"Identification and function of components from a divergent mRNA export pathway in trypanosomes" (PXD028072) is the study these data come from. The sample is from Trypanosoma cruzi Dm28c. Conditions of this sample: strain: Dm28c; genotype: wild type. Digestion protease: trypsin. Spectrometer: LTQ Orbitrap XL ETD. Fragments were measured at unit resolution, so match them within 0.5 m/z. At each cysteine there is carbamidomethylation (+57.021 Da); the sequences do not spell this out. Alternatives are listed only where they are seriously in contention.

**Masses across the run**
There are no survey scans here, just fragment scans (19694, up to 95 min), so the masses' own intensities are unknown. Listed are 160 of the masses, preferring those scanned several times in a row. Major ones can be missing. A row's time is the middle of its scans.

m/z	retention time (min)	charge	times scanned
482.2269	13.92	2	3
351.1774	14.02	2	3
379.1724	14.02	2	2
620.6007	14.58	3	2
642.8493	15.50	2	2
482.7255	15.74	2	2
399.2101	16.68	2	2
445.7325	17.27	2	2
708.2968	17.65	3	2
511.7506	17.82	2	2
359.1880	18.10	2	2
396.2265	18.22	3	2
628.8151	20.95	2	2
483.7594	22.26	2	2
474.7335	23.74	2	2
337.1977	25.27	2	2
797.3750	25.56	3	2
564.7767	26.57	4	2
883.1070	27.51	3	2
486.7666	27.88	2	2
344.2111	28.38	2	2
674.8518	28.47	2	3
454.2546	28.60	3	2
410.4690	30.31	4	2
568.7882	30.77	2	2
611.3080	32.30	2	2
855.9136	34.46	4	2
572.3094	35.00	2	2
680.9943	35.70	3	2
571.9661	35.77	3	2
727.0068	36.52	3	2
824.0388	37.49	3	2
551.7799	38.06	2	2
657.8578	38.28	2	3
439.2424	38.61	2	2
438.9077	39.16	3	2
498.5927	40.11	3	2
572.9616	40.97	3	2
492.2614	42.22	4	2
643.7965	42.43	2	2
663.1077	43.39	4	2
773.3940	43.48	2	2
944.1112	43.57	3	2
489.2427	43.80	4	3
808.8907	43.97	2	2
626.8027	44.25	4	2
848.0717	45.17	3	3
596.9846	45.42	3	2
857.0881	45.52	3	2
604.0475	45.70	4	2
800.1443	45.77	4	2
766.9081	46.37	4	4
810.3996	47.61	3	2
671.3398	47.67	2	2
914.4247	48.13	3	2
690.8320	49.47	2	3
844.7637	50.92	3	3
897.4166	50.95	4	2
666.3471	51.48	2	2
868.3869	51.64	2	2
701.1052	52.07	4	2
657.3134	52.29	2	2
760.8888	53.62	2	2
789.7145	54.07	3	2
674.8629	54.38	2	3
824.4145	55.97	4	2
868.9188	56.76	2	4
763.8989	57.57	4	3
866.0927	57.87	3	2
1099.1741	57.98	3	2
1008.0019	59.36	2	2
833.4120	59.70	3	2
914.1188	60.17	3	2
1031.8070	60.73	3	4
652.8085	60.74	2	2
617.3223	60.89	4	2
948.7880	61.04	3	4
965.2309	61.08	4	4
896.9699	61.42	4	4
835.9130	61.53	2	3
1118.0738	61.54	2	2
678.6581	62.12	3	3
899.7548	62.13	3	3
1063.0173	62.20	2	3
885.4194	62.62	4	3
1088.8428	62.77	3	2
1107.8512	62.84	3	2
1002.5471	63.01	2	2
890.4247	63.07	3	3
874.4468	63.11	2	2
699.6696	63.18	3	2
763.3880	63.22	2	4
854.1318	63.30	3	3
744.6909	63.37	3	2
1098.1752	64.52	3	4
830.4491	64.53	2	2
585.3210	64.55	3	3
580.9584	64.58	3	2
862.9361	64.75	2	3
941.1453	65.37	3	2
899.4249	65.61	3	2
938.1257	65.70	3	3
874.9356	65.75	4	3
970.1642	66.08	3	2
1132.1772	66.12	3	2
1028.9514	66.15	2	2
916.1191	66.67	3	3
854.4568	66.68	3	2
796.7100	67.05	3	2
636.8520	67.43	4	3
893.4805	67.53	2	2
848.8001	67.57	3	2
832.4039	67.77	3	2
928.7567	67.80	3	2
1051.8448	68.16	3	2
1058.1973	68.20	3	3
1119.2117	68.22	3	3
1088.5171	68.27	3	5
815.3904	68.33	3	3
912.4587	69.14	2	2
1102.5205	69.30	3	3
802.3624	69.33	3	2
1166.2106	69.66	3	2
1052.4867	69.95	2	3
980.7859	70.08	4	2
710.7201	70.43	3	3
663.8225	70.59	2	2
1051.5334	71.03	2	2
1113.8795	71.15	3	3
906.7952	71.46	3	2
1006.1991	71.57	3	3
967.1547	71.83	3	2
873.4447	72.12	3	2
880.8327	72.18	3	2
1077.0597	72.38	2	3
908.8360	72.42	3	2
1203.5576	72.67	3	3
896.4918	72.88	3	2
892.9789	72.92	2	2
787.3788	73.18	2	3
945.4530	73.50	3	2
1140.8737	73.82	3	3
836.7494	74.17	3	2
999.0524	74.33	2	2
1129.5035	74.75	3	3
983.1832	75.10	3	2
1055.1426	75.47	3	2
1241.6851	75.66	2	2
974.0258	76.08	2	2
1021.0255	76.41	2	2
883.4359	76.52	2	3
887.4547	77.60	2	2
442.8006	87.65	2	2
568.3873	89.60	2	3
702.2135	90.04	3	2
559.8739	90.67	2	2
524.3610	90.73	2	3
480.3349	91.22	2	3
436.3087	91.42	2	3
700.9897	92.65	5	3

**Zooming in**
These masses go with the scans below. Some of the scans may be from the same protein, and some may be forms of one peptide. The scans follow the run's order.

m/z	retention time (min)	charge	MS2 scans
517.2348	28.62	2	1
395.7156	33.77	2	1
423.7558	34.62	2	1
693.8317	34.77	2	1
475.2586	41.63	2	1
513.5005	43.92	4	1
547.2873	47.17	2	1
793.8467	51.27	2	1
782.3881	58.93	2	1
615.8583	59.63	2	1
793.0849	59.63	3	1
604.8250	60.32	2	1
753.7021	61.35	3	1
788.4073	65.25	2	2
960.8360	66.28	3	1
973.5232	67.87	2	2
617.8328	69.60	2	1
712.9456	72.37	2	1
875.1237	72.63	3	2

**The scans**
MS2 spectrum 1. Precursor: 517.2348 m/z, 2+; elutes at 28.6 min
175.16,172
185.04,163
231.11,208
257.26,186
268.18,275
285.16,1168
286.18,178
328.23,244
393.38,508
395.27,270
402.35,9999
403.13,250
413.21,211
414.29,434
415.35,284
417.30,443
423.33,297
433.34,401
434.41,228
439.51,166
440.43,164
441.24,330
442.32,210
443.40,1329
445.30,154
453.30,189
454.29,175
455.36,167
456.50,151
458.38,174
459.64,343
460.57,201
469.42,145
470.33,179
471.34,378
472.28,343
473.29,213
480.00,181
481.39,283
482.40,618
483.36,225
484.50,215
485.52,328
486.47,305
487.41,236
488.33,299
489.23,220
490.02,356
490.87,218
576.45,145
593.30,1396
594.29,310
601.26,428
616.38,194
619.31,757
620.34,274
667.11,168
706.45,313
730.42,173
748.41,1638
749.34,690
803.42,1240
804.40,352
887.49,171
Matches:
1. DDPICGTQK (99%)
Peak labels: 402.35: y7^2 | 593.30: y5 | 803.42: y7 | 601.26: b5 | 433.34: y4 | 804.40: y7 13C | 441.24: b4 | 706.45: y6 | 594.29: y5 13C | 328.23: b3 | 413.21: a4 | 231.11: b2

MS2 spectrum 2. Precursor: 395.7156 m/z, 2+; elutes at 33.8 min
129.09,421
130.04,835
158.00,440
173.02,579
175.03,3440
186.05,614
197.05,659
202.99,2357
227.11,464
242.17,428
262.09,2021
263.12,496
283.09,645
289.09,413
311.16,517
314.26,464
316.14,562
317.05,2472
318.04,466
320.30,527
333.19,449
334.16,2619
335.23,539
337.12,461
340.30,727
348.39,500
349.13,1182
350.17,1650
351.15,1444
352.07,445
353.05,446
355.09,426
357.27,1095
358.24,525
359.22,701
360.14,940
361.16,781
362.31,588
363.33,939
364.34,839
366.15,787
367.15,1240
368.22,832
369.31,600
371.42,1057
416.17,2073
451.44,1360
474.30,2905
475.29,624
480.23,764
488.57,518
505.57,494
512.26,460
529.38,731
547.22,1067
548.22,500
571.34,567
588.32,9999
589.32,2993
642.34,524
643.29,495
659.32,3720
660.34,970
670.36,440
Matches:
1. MANVLSR (99%)
Peak labels: 588.32: y5 | 659.32: y6 | 175.03: y1 or a2 | 589.32: y5 13C | 474.30: y4 | 317.05: b3 | 202.99: b2 | 416.17: b4 | 262.09: y2 | 357.27: y3-18 | 660.34: y6 13C | 475.29: y4 13C | 642.34: y6-17 | 512.26: b5-17 | 158.00: y1-17 | 289.09: a3

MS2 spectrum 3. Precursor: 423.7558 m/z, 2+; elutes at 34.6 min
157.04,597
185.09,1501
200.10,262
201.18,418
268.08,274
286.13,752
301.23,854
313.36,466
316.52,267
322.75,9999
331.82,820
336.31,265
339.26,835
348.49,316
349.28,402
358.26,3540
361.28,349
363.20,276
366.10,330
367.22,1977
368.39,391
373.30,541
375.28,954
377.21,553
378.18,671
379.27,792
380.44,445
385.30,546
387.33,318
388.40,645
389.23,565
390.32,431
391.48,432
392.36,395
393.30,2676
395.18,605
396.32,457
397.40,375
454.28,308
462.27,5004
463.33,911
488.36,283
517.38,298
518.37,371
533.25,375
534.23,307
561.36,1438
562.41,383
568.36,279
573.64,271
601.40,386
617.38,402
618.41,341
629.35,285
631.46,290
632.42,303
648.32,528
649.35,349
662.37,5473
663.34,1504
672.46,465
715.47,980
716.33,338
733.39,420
Matches:
1. IATVSSLR (99%)
Peak labels: 322.75: y6-18^2 | 662.37: y6 | 462.27: y4 | 358.26: y7-18^2 or y3-17 | 367.22: b4-18 or y7^2 | 663.34: y6 13C | 185.09: b2 | 561.36: y5 | 715.47: y7-18 | 375.28: y3 | 463.33: y4 13C | 331.82: y6^2 | 286.13: b3 | 385.30: b4 | 672.46: b7 | 733.39: y7 | 562.41: y5 13C | 454.28: b5-18 | 268.08: b3-18

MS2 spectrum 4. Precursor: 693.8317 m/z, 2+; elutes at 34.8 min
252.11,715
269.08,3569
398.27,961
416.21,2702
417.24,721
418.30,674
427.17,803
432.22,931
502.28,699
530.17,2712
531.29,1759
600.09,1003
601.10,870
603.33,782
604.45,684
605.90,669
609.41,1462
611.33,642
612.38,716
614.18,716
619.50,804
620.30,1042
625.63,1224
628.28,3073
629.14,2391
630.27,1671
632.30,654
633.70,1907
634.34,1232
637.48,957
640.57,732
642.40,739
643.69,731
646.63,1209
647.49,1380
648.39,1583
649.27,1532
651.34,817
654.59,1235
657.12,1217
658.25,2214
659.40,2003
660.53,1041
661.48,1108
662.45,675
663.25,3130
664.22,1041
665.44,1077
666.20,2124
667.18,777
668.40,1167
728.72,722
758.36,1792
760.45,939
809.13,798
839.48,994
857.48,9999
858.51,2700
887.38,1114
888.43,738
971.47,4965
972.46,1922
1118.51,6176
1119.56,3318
Matches:
1. MHFNPTQVQER (99%)
Peak labels: 857.48: y7 | 1118.51: y9 | 971.47: y8 | 269.08: b2 | 1119.56: y9 13C | 628.28: y10^2 | 530.17: b4 | 416.21: b3 | 858.51: y7 13C | 972.46: y8 13C | 531.29: y4 | 760.45: y6 | 432.22: y3 | 642.40: y5-17 | 417.24: b3 13C | 252.11: b2-17 | 502.28: a4

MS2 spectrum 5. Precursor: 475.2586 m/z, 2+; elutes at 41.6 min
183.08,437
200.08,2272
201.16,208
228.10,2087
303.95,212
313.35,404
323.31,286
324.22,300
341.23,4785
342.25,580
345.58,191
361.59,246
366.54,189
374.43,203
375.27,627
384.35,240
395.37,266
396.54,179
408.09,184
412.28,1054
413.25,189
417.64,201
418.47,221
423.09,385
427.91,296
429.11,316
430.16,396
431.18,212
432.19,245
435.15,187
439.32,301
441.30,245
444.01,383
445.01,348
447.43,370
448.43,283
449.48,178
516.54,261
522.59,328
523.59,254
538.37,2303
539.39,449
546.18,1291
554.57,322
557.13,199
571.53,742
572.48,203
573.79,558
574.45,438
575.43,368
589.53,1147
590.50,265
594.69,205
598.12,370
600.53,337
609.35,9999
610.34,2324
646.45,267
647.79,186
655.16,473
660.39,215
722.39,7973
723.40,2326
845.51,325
Matches:
1. NLIAYAER (99%)
Peak labels: 609.35: y5 | 722.39: y6 | 341.23: b3 | 723.40: y6 13C | 610.34: y5 13C | 538.37: y4 | 200.08: a2 | 228.10: b2 | 412.28: b4 | 375.27: y3 | 539.39: y4 13C | 313.35: a3 | 324.22: b3-17 | 323.31: b3-18 | 646.45: b6 | 413.25: b4 13C

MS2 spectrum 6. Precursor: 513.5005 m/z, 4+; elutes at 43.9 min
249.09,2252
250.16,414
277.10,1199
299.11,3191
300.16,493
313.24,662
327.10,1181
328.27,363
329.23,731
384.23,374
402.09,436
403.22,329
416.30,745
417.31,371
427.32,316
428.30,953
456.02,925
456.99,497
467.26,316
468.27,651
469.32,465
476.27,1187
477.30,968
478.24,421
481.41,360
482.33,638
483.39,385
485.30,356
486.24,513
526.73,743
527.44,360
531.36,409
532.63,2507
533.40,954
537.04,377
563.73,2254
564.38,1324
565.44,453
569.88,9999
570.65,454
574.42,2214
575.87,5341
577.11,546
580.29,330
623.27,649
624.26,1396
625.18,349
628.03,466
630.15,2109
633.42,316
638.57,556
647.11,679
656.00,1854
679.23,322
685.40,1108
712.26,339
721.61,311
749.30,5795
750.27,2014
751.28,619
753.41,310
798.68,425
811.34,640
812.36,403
Matches:
1. YYEGPMYSGHVHTILGAR (90%)
Peak labels: 749.30: y7-18 | 575.87: y16^3 | 299.11: a2 | 532.63: y15^3 | 574.42: y11^2 | 630.15: y6 or y17^3 | 750.27: y7-18 13C | 656.00: y12^2 | 327.10: b2 | 456.02: b3 | 416.30: y4

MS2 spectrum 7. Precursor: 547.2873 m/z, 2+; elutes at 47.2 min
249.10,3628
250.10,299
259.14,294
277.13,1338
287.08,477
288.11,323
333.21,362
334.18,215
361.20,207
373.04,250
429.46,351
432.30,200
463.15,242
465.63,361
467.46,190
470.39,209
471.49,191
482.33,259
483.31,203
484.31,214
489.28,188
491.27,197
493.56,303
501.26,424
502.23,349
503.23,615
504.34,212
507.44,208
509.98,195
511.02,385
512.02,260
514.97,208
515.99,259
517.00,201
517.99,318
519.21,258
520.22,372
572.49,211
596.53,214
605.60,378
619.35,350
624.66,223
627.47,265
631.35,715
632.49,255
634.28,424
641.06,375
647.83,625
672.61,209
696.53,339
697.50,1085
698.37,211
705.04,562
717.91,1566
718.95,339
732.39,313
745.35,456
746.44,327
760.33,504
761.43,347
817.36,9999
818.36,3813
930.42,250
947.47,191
Matches:
1. YIGEQGLWK (99%)
Peak labels: 817.36: y7 | 818.36: y7 13C | 249.10: a2 | 277.13: b2 | 631.35: y5 | 503.23: y4 | 760.33: y6 | 333.21: y2 | 259.14: b2-18 | 632.49: y5 13C | 463.15: b4 | 334.18: b3 | 504.34: y4 13C | 947.47: b8

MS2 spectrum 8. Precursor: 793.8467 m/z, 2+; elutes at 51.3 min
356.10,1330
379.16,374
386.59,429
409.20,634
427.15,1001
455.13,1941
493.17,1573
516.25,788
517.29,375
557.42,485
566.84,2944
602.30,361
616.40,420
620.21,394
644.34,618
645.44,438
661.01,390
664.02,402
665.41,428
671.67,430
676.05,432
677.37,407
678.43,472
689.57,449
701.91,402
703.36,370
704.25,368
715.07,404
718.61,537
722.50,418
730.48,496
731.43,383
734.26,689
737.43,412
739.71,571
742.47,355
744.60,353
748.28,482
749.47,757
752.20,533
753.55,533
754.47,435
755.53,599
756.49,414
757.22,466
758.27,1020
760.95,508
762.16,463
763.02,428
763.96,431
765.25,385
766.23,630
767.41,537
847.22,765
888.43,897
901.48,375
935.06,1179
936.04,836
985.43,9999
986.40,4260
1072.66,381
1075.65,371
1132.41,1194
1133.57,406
Matches:
1. [Gln->pyro-Glu]-QDEVFPDEQHFGR (99%)
Peak labels: 985.43: y8 | 986.40: y8 13C | 566.84: y9^2 | 455.13: b4 | 493.17: y8^2 | 356.10: b3 | 1132.41: y9 | 427.15: a4 | 888.43: y7 | 516.25: y4 | 644.34: y5 | 1133.57: y9 13C | 379.16: y3 | 602.30: b5

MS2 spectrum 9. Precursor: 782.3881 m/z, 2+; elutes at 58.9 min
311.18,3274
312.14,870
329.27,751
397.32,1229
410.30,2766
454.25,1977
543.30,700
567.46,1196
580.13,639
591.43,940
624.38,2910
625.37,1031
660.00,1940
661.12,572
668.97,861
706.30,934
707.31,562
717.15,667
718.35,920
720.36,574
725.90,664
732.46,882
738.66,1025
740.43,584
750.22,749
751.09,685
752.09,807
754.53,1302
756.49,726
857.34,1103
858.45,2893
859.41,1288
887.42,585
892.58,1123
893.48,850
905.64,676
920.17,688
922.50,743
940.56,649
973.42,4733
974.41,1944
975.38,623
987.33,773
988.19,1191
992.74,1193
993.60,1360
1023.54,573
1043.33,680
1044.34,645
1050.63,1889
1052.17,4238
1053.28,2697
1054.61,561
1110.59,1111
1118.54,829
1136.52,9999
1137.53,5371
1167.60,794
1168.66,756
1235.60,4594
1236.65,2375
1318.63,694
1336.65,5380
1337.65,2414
Matches:
1. NLTVYDSFGLGSYK (99%)
Peak labels: 1136.52: y10 | 1336.65: y12 | 1137.53: y10 13C | 973.42: y9 | 1235.60: y11 | 311.18: b3-18 | 624.38: y6 | 858.45: y8 | 410.30: b4-18 | 1337.65: y12 13C | 1236.65: y11 13C | 454.25: y4 | 974.41: y9 13C | 660.00: y12-18^2 | 859.41: y8 13C | 397.32: y3 | 567.46: y5 | 1110.59: b10 | 625.37: y6 13C | 591.43: b5 | 706.30: b6 | 668.97: y12^2 | 1118.54: y10-18 | 1167.60: b11 | 329.27: b3 | 922.50: b8-18 | 1318.63: y12-18 | 940.56: b8 | 707.31: b6 13C

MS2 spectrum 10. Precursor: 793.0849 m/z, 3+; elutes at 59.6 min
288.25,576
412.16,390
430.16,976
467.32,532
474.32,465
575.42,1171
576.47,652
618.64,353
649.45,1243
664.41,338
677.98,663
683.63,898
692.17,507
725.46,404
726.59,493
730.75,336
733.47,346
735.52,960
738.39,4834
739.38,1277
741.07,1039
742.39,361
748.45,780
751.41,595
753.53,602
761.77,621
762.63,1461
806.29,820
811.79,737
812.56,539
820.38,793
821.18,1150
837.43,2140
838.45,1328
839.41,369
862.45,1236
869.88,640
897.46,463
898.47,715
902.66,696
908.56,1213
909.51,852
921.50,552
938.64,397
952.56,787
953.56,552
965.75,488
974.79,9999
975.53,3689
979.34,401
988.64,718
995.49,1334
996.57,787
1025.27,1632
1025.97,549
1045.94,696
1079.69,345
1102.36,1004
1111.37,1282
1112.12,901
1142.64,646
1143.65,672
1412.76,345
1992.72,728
Matches:
1. GVGDTPLEKPQIFSAVYTADLR (99%)
Peak labels: 974.79: y17^2 | 738.39: y6 | 837.43: y7 | 1025.27: y18^2 | 762.63: b15-17^2 | 995.49: y9 | 838.45: y7 13C | 1111.37: y20^2 | 739.38: y6 13C | 908.56: y8 | 575.42: y5 | 741.07: y13^2 | 1102.36: b21^2 or y20-18^2 | 430.16: b5 | 735.52: b14^2 | 909.51: y8 13C | 996.57: y9 13C | 952.56: b18^2 | 1142.64: y10 | 751.41: b8-18 | 288.25: y2 | 474.32: y4 | 897.46: b9 | 412.16: b5-18

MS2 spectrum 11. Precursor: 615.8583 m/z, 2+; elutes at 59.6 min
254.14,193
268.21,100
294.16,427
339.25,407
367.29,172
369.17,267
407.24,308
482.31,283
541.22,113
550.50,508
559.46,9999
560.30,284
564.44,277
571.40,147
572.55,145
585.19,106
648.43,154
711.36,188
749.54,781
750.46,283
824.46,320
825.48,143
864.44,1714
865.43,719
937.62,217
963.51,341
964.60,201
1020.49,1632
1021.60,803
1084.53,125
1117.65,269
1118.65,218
Matches:
1. LPGVDTQLLFK (99%)
Peak labels: 559.46: y10^2 | 864.44: y7 | 1020.49: y9 | 1021.60: y9 13C | 749.54: y6 | 865.43: y7 13C | 550.50: y10-18^2 | 294.16: y2 | 339.25: a4 | 963.51: y8 | 824.46: b8 | 407.24: y3 | 750.46: y6 13C | 482.31: b5 | 1117.65: y10 | 1118.65: y10 13C | 937.62: b9 | 964.60: y8 13C | 711.36: b7 | 825.48: b8 13C | 268.21: b3

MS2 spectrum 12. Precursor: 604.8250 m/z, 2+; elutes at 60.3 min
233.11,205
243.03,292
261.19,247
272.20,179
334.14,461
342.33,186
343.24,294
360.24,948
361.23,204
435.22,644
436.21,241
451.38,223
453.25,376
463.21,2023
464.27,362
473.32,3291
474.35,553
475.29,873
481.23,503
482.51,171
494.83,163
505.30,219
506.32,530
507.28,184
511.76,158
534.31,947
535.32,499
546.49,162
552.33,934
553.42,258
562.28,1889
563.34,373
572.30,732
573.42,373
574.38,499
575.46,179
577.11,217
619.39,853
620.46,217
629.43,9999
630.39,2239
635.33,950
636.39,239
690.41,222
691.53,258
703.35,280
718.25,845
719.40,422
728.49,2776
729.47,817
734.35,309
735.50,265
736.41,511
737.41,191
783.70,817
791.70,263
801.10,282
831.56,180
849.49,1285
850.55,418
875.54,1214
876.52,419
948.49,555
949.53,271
Matches:
1. EGFFVGVLNAR (99%)
Peak labels: 629.43: y6 | 473.32: y4 | 728.49: y7 | 630.39: y6 13C | 463.21: b4-18 | 562.28: b5-18 | 849.49: b8 | 875.54: y8 | 360.24: y3 | 552.33: a5 | 619.39: b6-18 | 729.47: y7 13C | 572.30: y5 | 474.35: y4 13C | 736.41: b7 | 481.23: b4 | 334.14: b3 | 876.52: y8 13C | 850.55: b8 13C | 453.25: a4 | 563.34: b5-18 13C | 573.42: y5 13C | 464.27: b4-18 13C | 343.24: y3-17 | 620.46: b6-18 13C | 361.23: y3 13C | 737.41: b7 13C

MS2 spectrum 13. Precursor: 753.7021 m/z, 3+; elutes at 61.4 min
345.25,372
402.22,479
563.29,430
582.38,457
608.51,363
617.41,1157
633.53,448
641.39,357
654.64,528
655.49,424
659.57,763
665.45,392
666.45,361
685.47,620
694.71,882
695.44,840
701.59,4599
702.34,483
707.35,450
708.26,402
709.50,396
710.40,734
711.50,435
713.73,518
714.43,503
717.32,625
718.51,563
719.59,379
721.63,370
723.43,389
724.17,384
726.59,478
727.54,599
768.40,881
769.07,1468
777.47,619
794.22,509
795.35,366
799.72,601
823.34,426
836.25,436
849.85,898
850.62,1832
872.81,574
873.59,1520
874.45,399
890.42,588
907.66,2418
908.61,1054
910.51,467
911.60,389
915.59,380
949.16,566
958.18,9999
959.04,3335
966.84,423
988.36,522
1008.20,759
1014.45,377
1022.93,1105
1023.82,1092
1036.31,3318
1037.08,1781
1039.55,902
Matches:
1. TSGVTDYFATDDLHALYLTR (99%)
Peak labels: 958.18: y16^2 | 1036.31: y18^2 | 907.66: y15^2 | 873.59: y7 | 849.85: y14^2 | 694.71: y12^2 | 768.40: y13^2 | 874.45: y7 13C | 665.45: y5 | 724.17: b7 | 345.25: b4

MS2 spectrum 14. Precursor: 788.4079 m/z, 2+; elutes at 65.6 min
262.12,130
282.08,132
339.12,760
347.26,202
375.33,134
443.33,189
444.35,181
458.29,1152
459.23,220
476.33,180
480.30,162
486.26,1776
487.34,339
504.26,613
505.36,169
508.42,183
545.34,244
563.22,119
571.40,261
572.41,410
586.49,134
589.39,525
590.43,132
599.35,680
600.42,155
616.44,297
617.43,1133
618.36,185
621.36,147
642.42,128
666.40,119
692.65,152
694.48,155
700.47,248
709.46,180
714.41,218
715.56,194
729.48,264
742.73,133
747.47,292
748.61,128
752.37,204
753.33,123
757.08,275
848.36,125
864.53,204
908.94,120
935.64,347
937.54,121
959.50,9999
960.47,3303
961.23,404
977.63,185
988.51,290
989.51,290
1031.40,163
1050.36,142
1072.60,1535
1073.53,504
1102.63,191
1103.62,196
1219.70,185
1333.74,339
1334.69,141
Matches:
1. EIGGFIPDMAAEVVK (99%)
Peak labels: 959.50: y9 | 486.26: b5-18 | 1072.60: y10 | 617.43: b6 | 339.12: b4-18 | 504.26: b5 | 589.39: a6 | 1073.53: y10 13C | 1333.74: y13 | 487.34: b5-18 13C | 616.44: y6 | 747.47: y7 | 729.48: y7-18 | 545.34: y5 | 714.41: b7 | 618.36: b6 13C | 505.36: b5 13C | 1334.69: y13 13C | 748.61: y7 13C

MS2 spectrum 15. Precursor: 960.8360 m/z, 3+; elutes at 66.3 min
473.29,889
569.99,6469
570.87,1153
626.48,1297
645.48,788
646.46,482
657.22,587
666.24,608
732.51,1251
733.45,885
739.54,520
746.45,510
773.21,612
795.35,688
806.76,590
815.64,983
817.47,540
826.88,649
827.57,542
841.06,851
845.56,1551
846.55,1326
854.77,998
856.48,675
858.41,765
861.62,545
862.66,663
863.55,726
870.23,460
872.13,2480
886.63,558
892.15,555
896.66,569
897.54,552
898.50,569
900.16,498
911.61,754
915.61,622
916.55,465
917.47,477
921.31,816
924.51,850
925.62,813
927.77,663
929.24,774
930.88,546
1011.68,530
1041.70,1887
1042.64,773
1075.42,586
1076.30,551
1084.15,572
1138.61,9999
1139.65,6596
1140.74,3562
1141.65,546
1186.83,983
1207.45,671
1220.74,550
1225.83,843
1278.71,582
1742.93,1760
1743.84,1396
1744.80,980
Matches:
1. EKVIAGDGNPLFIDCLPPVLSGDAQVR (90%)
Peak labels: 1138.61: y11 | 1139.65: y11 13C | 569.99: y11^2 | 872.13: b16^2 | 1041.70: y10 | 1742.93: b16 | 845.56: y8 | 1743.84: b16 13C | 626.48: y12^2 | 732.51: y7 | 815.64: b15^2 | 473.29: y4 | 645.48: y6 | 1042.64: y10 13C | 827.57: y8-18

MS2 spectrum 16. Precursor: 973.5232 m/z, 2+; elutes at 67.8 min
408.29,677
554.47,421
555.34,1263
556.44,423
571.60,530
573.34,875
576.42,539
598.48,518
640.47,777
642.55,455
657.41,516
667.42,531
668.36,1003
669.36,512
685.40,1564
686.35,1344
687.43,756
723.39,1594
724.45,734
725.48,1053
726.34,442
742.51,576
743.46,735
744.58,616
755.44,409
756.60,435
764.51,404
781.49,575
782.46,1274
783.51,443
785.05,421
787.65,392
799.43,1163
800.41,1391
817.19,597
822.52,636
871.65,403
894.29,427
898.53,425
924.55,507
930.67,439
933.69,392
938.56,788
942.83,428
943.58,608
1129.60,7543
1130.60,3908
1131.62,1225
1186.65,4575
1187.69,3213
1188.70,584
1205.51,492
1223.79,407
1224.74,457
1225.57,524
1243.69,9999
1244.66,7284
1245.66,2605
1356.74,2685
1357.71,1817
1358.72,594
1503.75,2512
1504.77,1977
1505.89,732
Matches:
1. GNGTIFLGGPPLVFAATGEK (90%)
Peak labels: 1243.69: y13 | 1129.60: y11 | 1244.66: y13 13C | 1186.65: y12 | 1130.60: y11 13C | 1187.69: y12 13C | 1356.74: y14 | 1503.75: y15 | 1504.77: y15 13C | 1357.71: y14 13C | 723.39: y7 | 685.40: b7-18 | 800.41: b9-17 | 799.43: b9-18 | 573.34: b6-17 | 724.45: y7 13C | 822.52: y8 | 742.51: b8-18 | 576.42: y6 | 1225.57: y13-18 | 1223.79: b13

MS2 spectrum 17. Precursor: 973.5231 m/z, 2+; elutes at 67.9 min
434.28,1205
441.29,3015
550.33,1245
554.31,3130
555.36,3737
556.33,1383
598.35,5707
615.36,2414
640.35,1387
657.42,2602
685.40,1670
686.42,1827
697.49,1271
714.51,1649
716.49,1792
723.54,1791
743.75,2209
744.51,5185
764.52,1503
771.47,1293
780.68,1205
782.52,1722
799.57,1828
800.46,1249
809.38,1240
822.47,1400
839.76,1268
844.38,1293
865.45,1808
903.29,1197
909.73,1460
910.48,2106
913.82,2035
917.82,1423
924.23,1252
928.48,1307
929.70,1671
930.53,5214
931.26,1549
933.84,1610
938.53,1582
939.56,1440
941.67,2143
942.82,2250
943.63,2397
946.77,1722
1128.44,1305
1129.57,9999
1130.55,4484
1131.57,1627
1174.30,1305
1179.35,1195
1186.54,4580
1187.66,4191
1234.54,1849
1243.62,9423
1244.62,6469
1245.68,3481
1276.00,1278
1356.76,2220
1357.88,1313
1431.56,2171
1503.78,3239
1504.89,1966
Same precursor as scan 16 and at about the same time. Shared peaks include scan 16's y8, y11, y12, y13, y14 and y15.
Matches:
1. GNGTIFLGGPPLVFAATGEK (90%)
Peak labels: 1129.57: y11 | 1243.62: y13 | 1244.62: y13 13C | 1186.54: y12 | 1130.55: y11 13C | 1187.66: y12 13C | 1503.78: y15 | 1356.76: y14 | 1504.89: y15 13C | 685.40: b7-18 | 822.47: y8 | 1357.88: y14 13C | 434.28: y4

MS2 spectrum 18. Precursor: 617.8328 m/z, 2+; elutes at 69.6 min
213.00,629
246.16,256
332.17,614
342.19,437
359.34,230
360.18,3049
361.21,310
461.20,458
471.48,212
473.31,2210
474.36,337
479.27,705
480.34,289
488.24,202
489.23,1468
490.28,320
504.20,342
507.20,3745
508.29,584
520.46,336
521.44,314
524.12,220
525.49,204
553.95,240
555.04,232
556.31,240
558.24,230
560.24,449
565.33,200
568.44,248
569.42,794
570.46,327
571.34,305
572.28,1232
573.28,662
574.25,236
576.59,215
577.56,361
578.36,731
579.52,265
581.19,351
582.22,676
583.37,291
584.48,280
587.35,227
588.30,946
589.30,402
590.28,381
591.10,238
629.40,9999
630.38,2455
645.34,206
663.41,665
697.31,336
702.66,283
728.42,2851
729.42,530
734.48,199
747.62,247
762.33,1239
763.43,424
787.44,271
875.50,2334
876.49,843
Against scan 12, this peptide measures about 26.02 Da heavier. Shared peaks include scan 12's y4, y5, y6 and y7. Moved by the same mass: that scan's b4 to 507.20, b7 to 762.33.
Matches:
1. [Delta:H(2)C(2)]-EGFFVGVLNAR (90%)
Peak labels: 629.40: y6 | 507.20: b4 | 360.18: y3 or b3 | 728.42: y7 | 630.38: y6 13C | 875.50: y8 or b8 | 473.31: y4 | 489.23: b4-18 | 762.33: b7 | 572.28: y5 | 588.30: b5-18 | 479.27: a4 | 663.41: b6 | 213.00: b2 | 332.17: a3 | 508.29: b4 13C | 729.42: y7 13C | 763.43: b7 13C | 589.30: b5-18 13C | 474.36: y4 13C | 490.28: b4-18 13C | 246.16: y2 | 645.34: b6-18

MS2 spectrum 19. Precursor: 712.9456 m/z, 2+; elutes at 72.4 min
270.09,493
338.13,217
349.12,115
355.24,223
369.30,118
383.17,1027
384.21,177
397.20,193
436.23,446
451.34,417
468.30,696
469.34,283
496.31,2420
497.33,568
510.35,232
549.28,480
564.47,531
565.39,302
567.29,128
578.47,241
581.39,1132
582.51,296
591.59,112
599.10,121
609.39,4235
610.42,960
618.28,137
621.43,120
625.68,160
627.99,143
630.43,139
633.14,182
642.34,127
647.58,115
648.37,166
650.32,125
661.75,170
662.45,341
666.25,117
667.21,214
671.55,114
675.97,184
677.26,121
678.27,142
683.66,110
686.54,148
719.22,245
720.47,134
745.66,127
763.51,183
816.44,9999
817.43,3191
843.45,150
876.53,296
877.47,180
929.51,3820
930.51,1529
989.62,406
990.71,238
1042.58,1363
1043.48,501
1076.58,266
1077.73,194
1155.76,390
Matches:
1. GLVLILPGLLSSSR (99%)
Peak labels: 816.44: y8 | 609.39: b6 | 929.51: y9 | 817.43: y8 13C | 496.31: b5 | 930.51: y9 13C | 1042.58: y10 | 581.39: a6 | 383.17: b4 | 610.42: b6 13C | 468.30: a5 | 497.33: b5 13C | 1043.48: y10 13C | 270.09: b3 | 549.28: y5 | 436.23: y4 | 989.62: b10 | 1155.76: y11 | 662.45: y6 | 876.53: b9 | 1076.58: b11 | 719.22: y7 | 578.47: y11^2 | 990.71: b10 13C | 355.24: a4 | 1077.73: b11 13C | 877.47: b9 13C | 384.21: b4 13C

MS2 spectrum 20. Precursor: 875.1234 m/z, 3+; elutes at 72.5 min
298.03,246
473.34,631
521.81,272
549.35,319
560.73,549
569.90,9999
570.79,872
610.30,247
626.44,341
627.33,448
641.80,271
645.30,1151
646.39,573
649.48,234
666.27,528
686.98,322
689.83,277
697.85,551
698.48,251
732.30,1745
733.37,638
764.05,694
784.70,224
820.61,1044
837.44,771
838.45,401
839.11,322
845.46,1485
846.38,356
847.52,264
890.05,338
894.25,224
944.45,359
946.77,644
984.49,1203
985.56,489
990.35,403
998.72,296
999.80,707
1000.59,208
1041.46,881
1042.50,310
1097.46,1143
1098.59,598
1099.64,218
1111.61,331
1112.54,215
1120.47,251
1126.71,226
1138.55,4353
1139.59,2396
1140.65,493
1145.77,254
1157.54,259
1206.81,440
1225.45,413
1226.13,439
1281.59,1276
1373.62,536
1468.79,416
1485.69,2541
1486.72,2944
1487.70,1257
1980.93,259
Compared with scan 15, this peptide measures about 257.14 Da lighter. The peaks in common include that scan's y4, y6, y7, y8, y10, y11, y11^2 and y12^2. Moved by the same mass, divided by the ion's charge: scan 15's b15^2 to 686.98 (b13^2 here), b16 to 1485.69 (b14 here).
Matches:
1. VIAGDGNPLFIDCLPPVLSGDAQVR (99%)
Peak labels: 569.90: y11^2 | 1138.55: y11 | 1486.72: b14 13C | 1485.69: b14 | 1139.59: y11 13C | 732.30: y7 | 845.46: y8 | 984.49: b10 | 645.30: y6 | 1097.46: b11 | 820.61: y15^2 | 1041.46: y10 | 837.44: b9 | 764.05: y14^2 | 733.37: y7 13C | 473.34: y4 | 1098.59: b11 13C | 646.39: y6 13C | 985.56: b10 13C | 838.45: b9 13C | 944.45: y9 | 846.38: y8 13C | 626.44: y12^2 | 890.05: b17^2 | 1111.61: b22^2 | 686.98: b13^2 | 1042.50: y10 13C | 610.30: b7-17

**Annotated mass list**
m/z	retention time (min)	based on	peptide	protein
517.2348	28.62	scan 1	DDPICGTQK	AB hydrolase-1 domain-containing protein (V5BBC2)
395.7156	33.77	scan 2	MANVLSR	AB hydrolase-1 domain-containing protein (V5BBC2)
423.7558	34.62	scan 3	IATVSSLR	AB hydrolase-1 domain-containing protein (V5BBC2)
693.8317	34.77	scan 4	MHFNPTQVQER	AB hydrolase-1 domain-containing protein (V5BBC2)
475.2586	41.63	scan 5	NLIAYAER	AB hydrolase-1 domain-containing protein (V5BBC2)
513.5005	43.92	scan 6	YYEGPMYSGHVHTILGAR	AB hydrolase-1 domain-containing protein (V5BBC2)
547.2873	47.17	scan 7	YIGEQGLWK	AB hydrolase-1 domain-containing protein (V5BBC2)
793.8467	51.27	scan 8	[Gln->pyro-Glu]-QDEVFPDEQHFGR	methylcrotonoyl-CoA carboxylase (V5BWB7)
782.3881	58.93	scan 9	NLTVYDSFGLGSYK	AB hydrolase-1 domain-containing protein (V5BBC2)
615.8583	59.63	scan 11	LPGVDTQLLFK	AB hydrolase-1 domain-containing protein (V5BBC2)
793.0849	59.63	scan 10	GVGDTPLEKPQIFSAVYTADLR	AB hydrolase-1 domain-containing protein (V5BBC2)
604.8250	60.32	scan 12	EGFFVGVLNAR	AB hydrolase-1 domain-containing protein (V5BBC2)
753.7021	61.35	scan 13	TSGVTDYFATDDLHALYLTR	methylcrotonoyl-CoA carboxylase (V5BWB7)
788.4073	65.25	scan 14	EIGGFIPDMAAEVVK	methylcrotonoyl-CoA carboxylase (V5BWB7)
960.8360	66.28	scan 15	EKVIAGDGNPLFIDCLPPVLSGDAQVR	AB hydrolase-1 domain-containing protein (V5BBC2)
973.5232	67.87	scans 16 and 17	GNGTIFLGGPPLVFAATGEK	methylcrotonoyl-CoA carboxylase (V5BWB7)
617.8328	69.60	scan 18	[Delta:H(2)C(2)]-EGFFVGVLNAR	AB hydrolase-1 domain-containing protein (V5BBC2)
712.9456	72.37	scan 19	GLVLILPGLLSSSR	AB hydrolase-1 domain-containing protein (V5BBC2)
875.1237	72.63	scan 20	VIAGDGNPLFIDCLPPVLSGDAQVR	AB hydrolase-1 domain-containing protein (V5BBC2)

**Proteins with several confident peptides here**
- Scans 1, 2, 3, 4, 5, 6, 7, 9, 10, 11, 12, 15, 18, 19 and 20: 14 peptides of AB hydrolase-1 domain-containing protein (TCDM_00679, V5BBC2). These scans cover residues 59-98, 109-149, 156-195, 200-210, 234-242, 278-285, 293-303 and 359-367 of its 427 residues.
- Scans 8, 13, 14, 16 and 17: 4 peptides of methylcrotonoyl-CoA carboxylase (TCDM_00642, V5BWB7). These scans cover residues 238-250, 292-311, 326-345 and 374-388 of its 616 residues.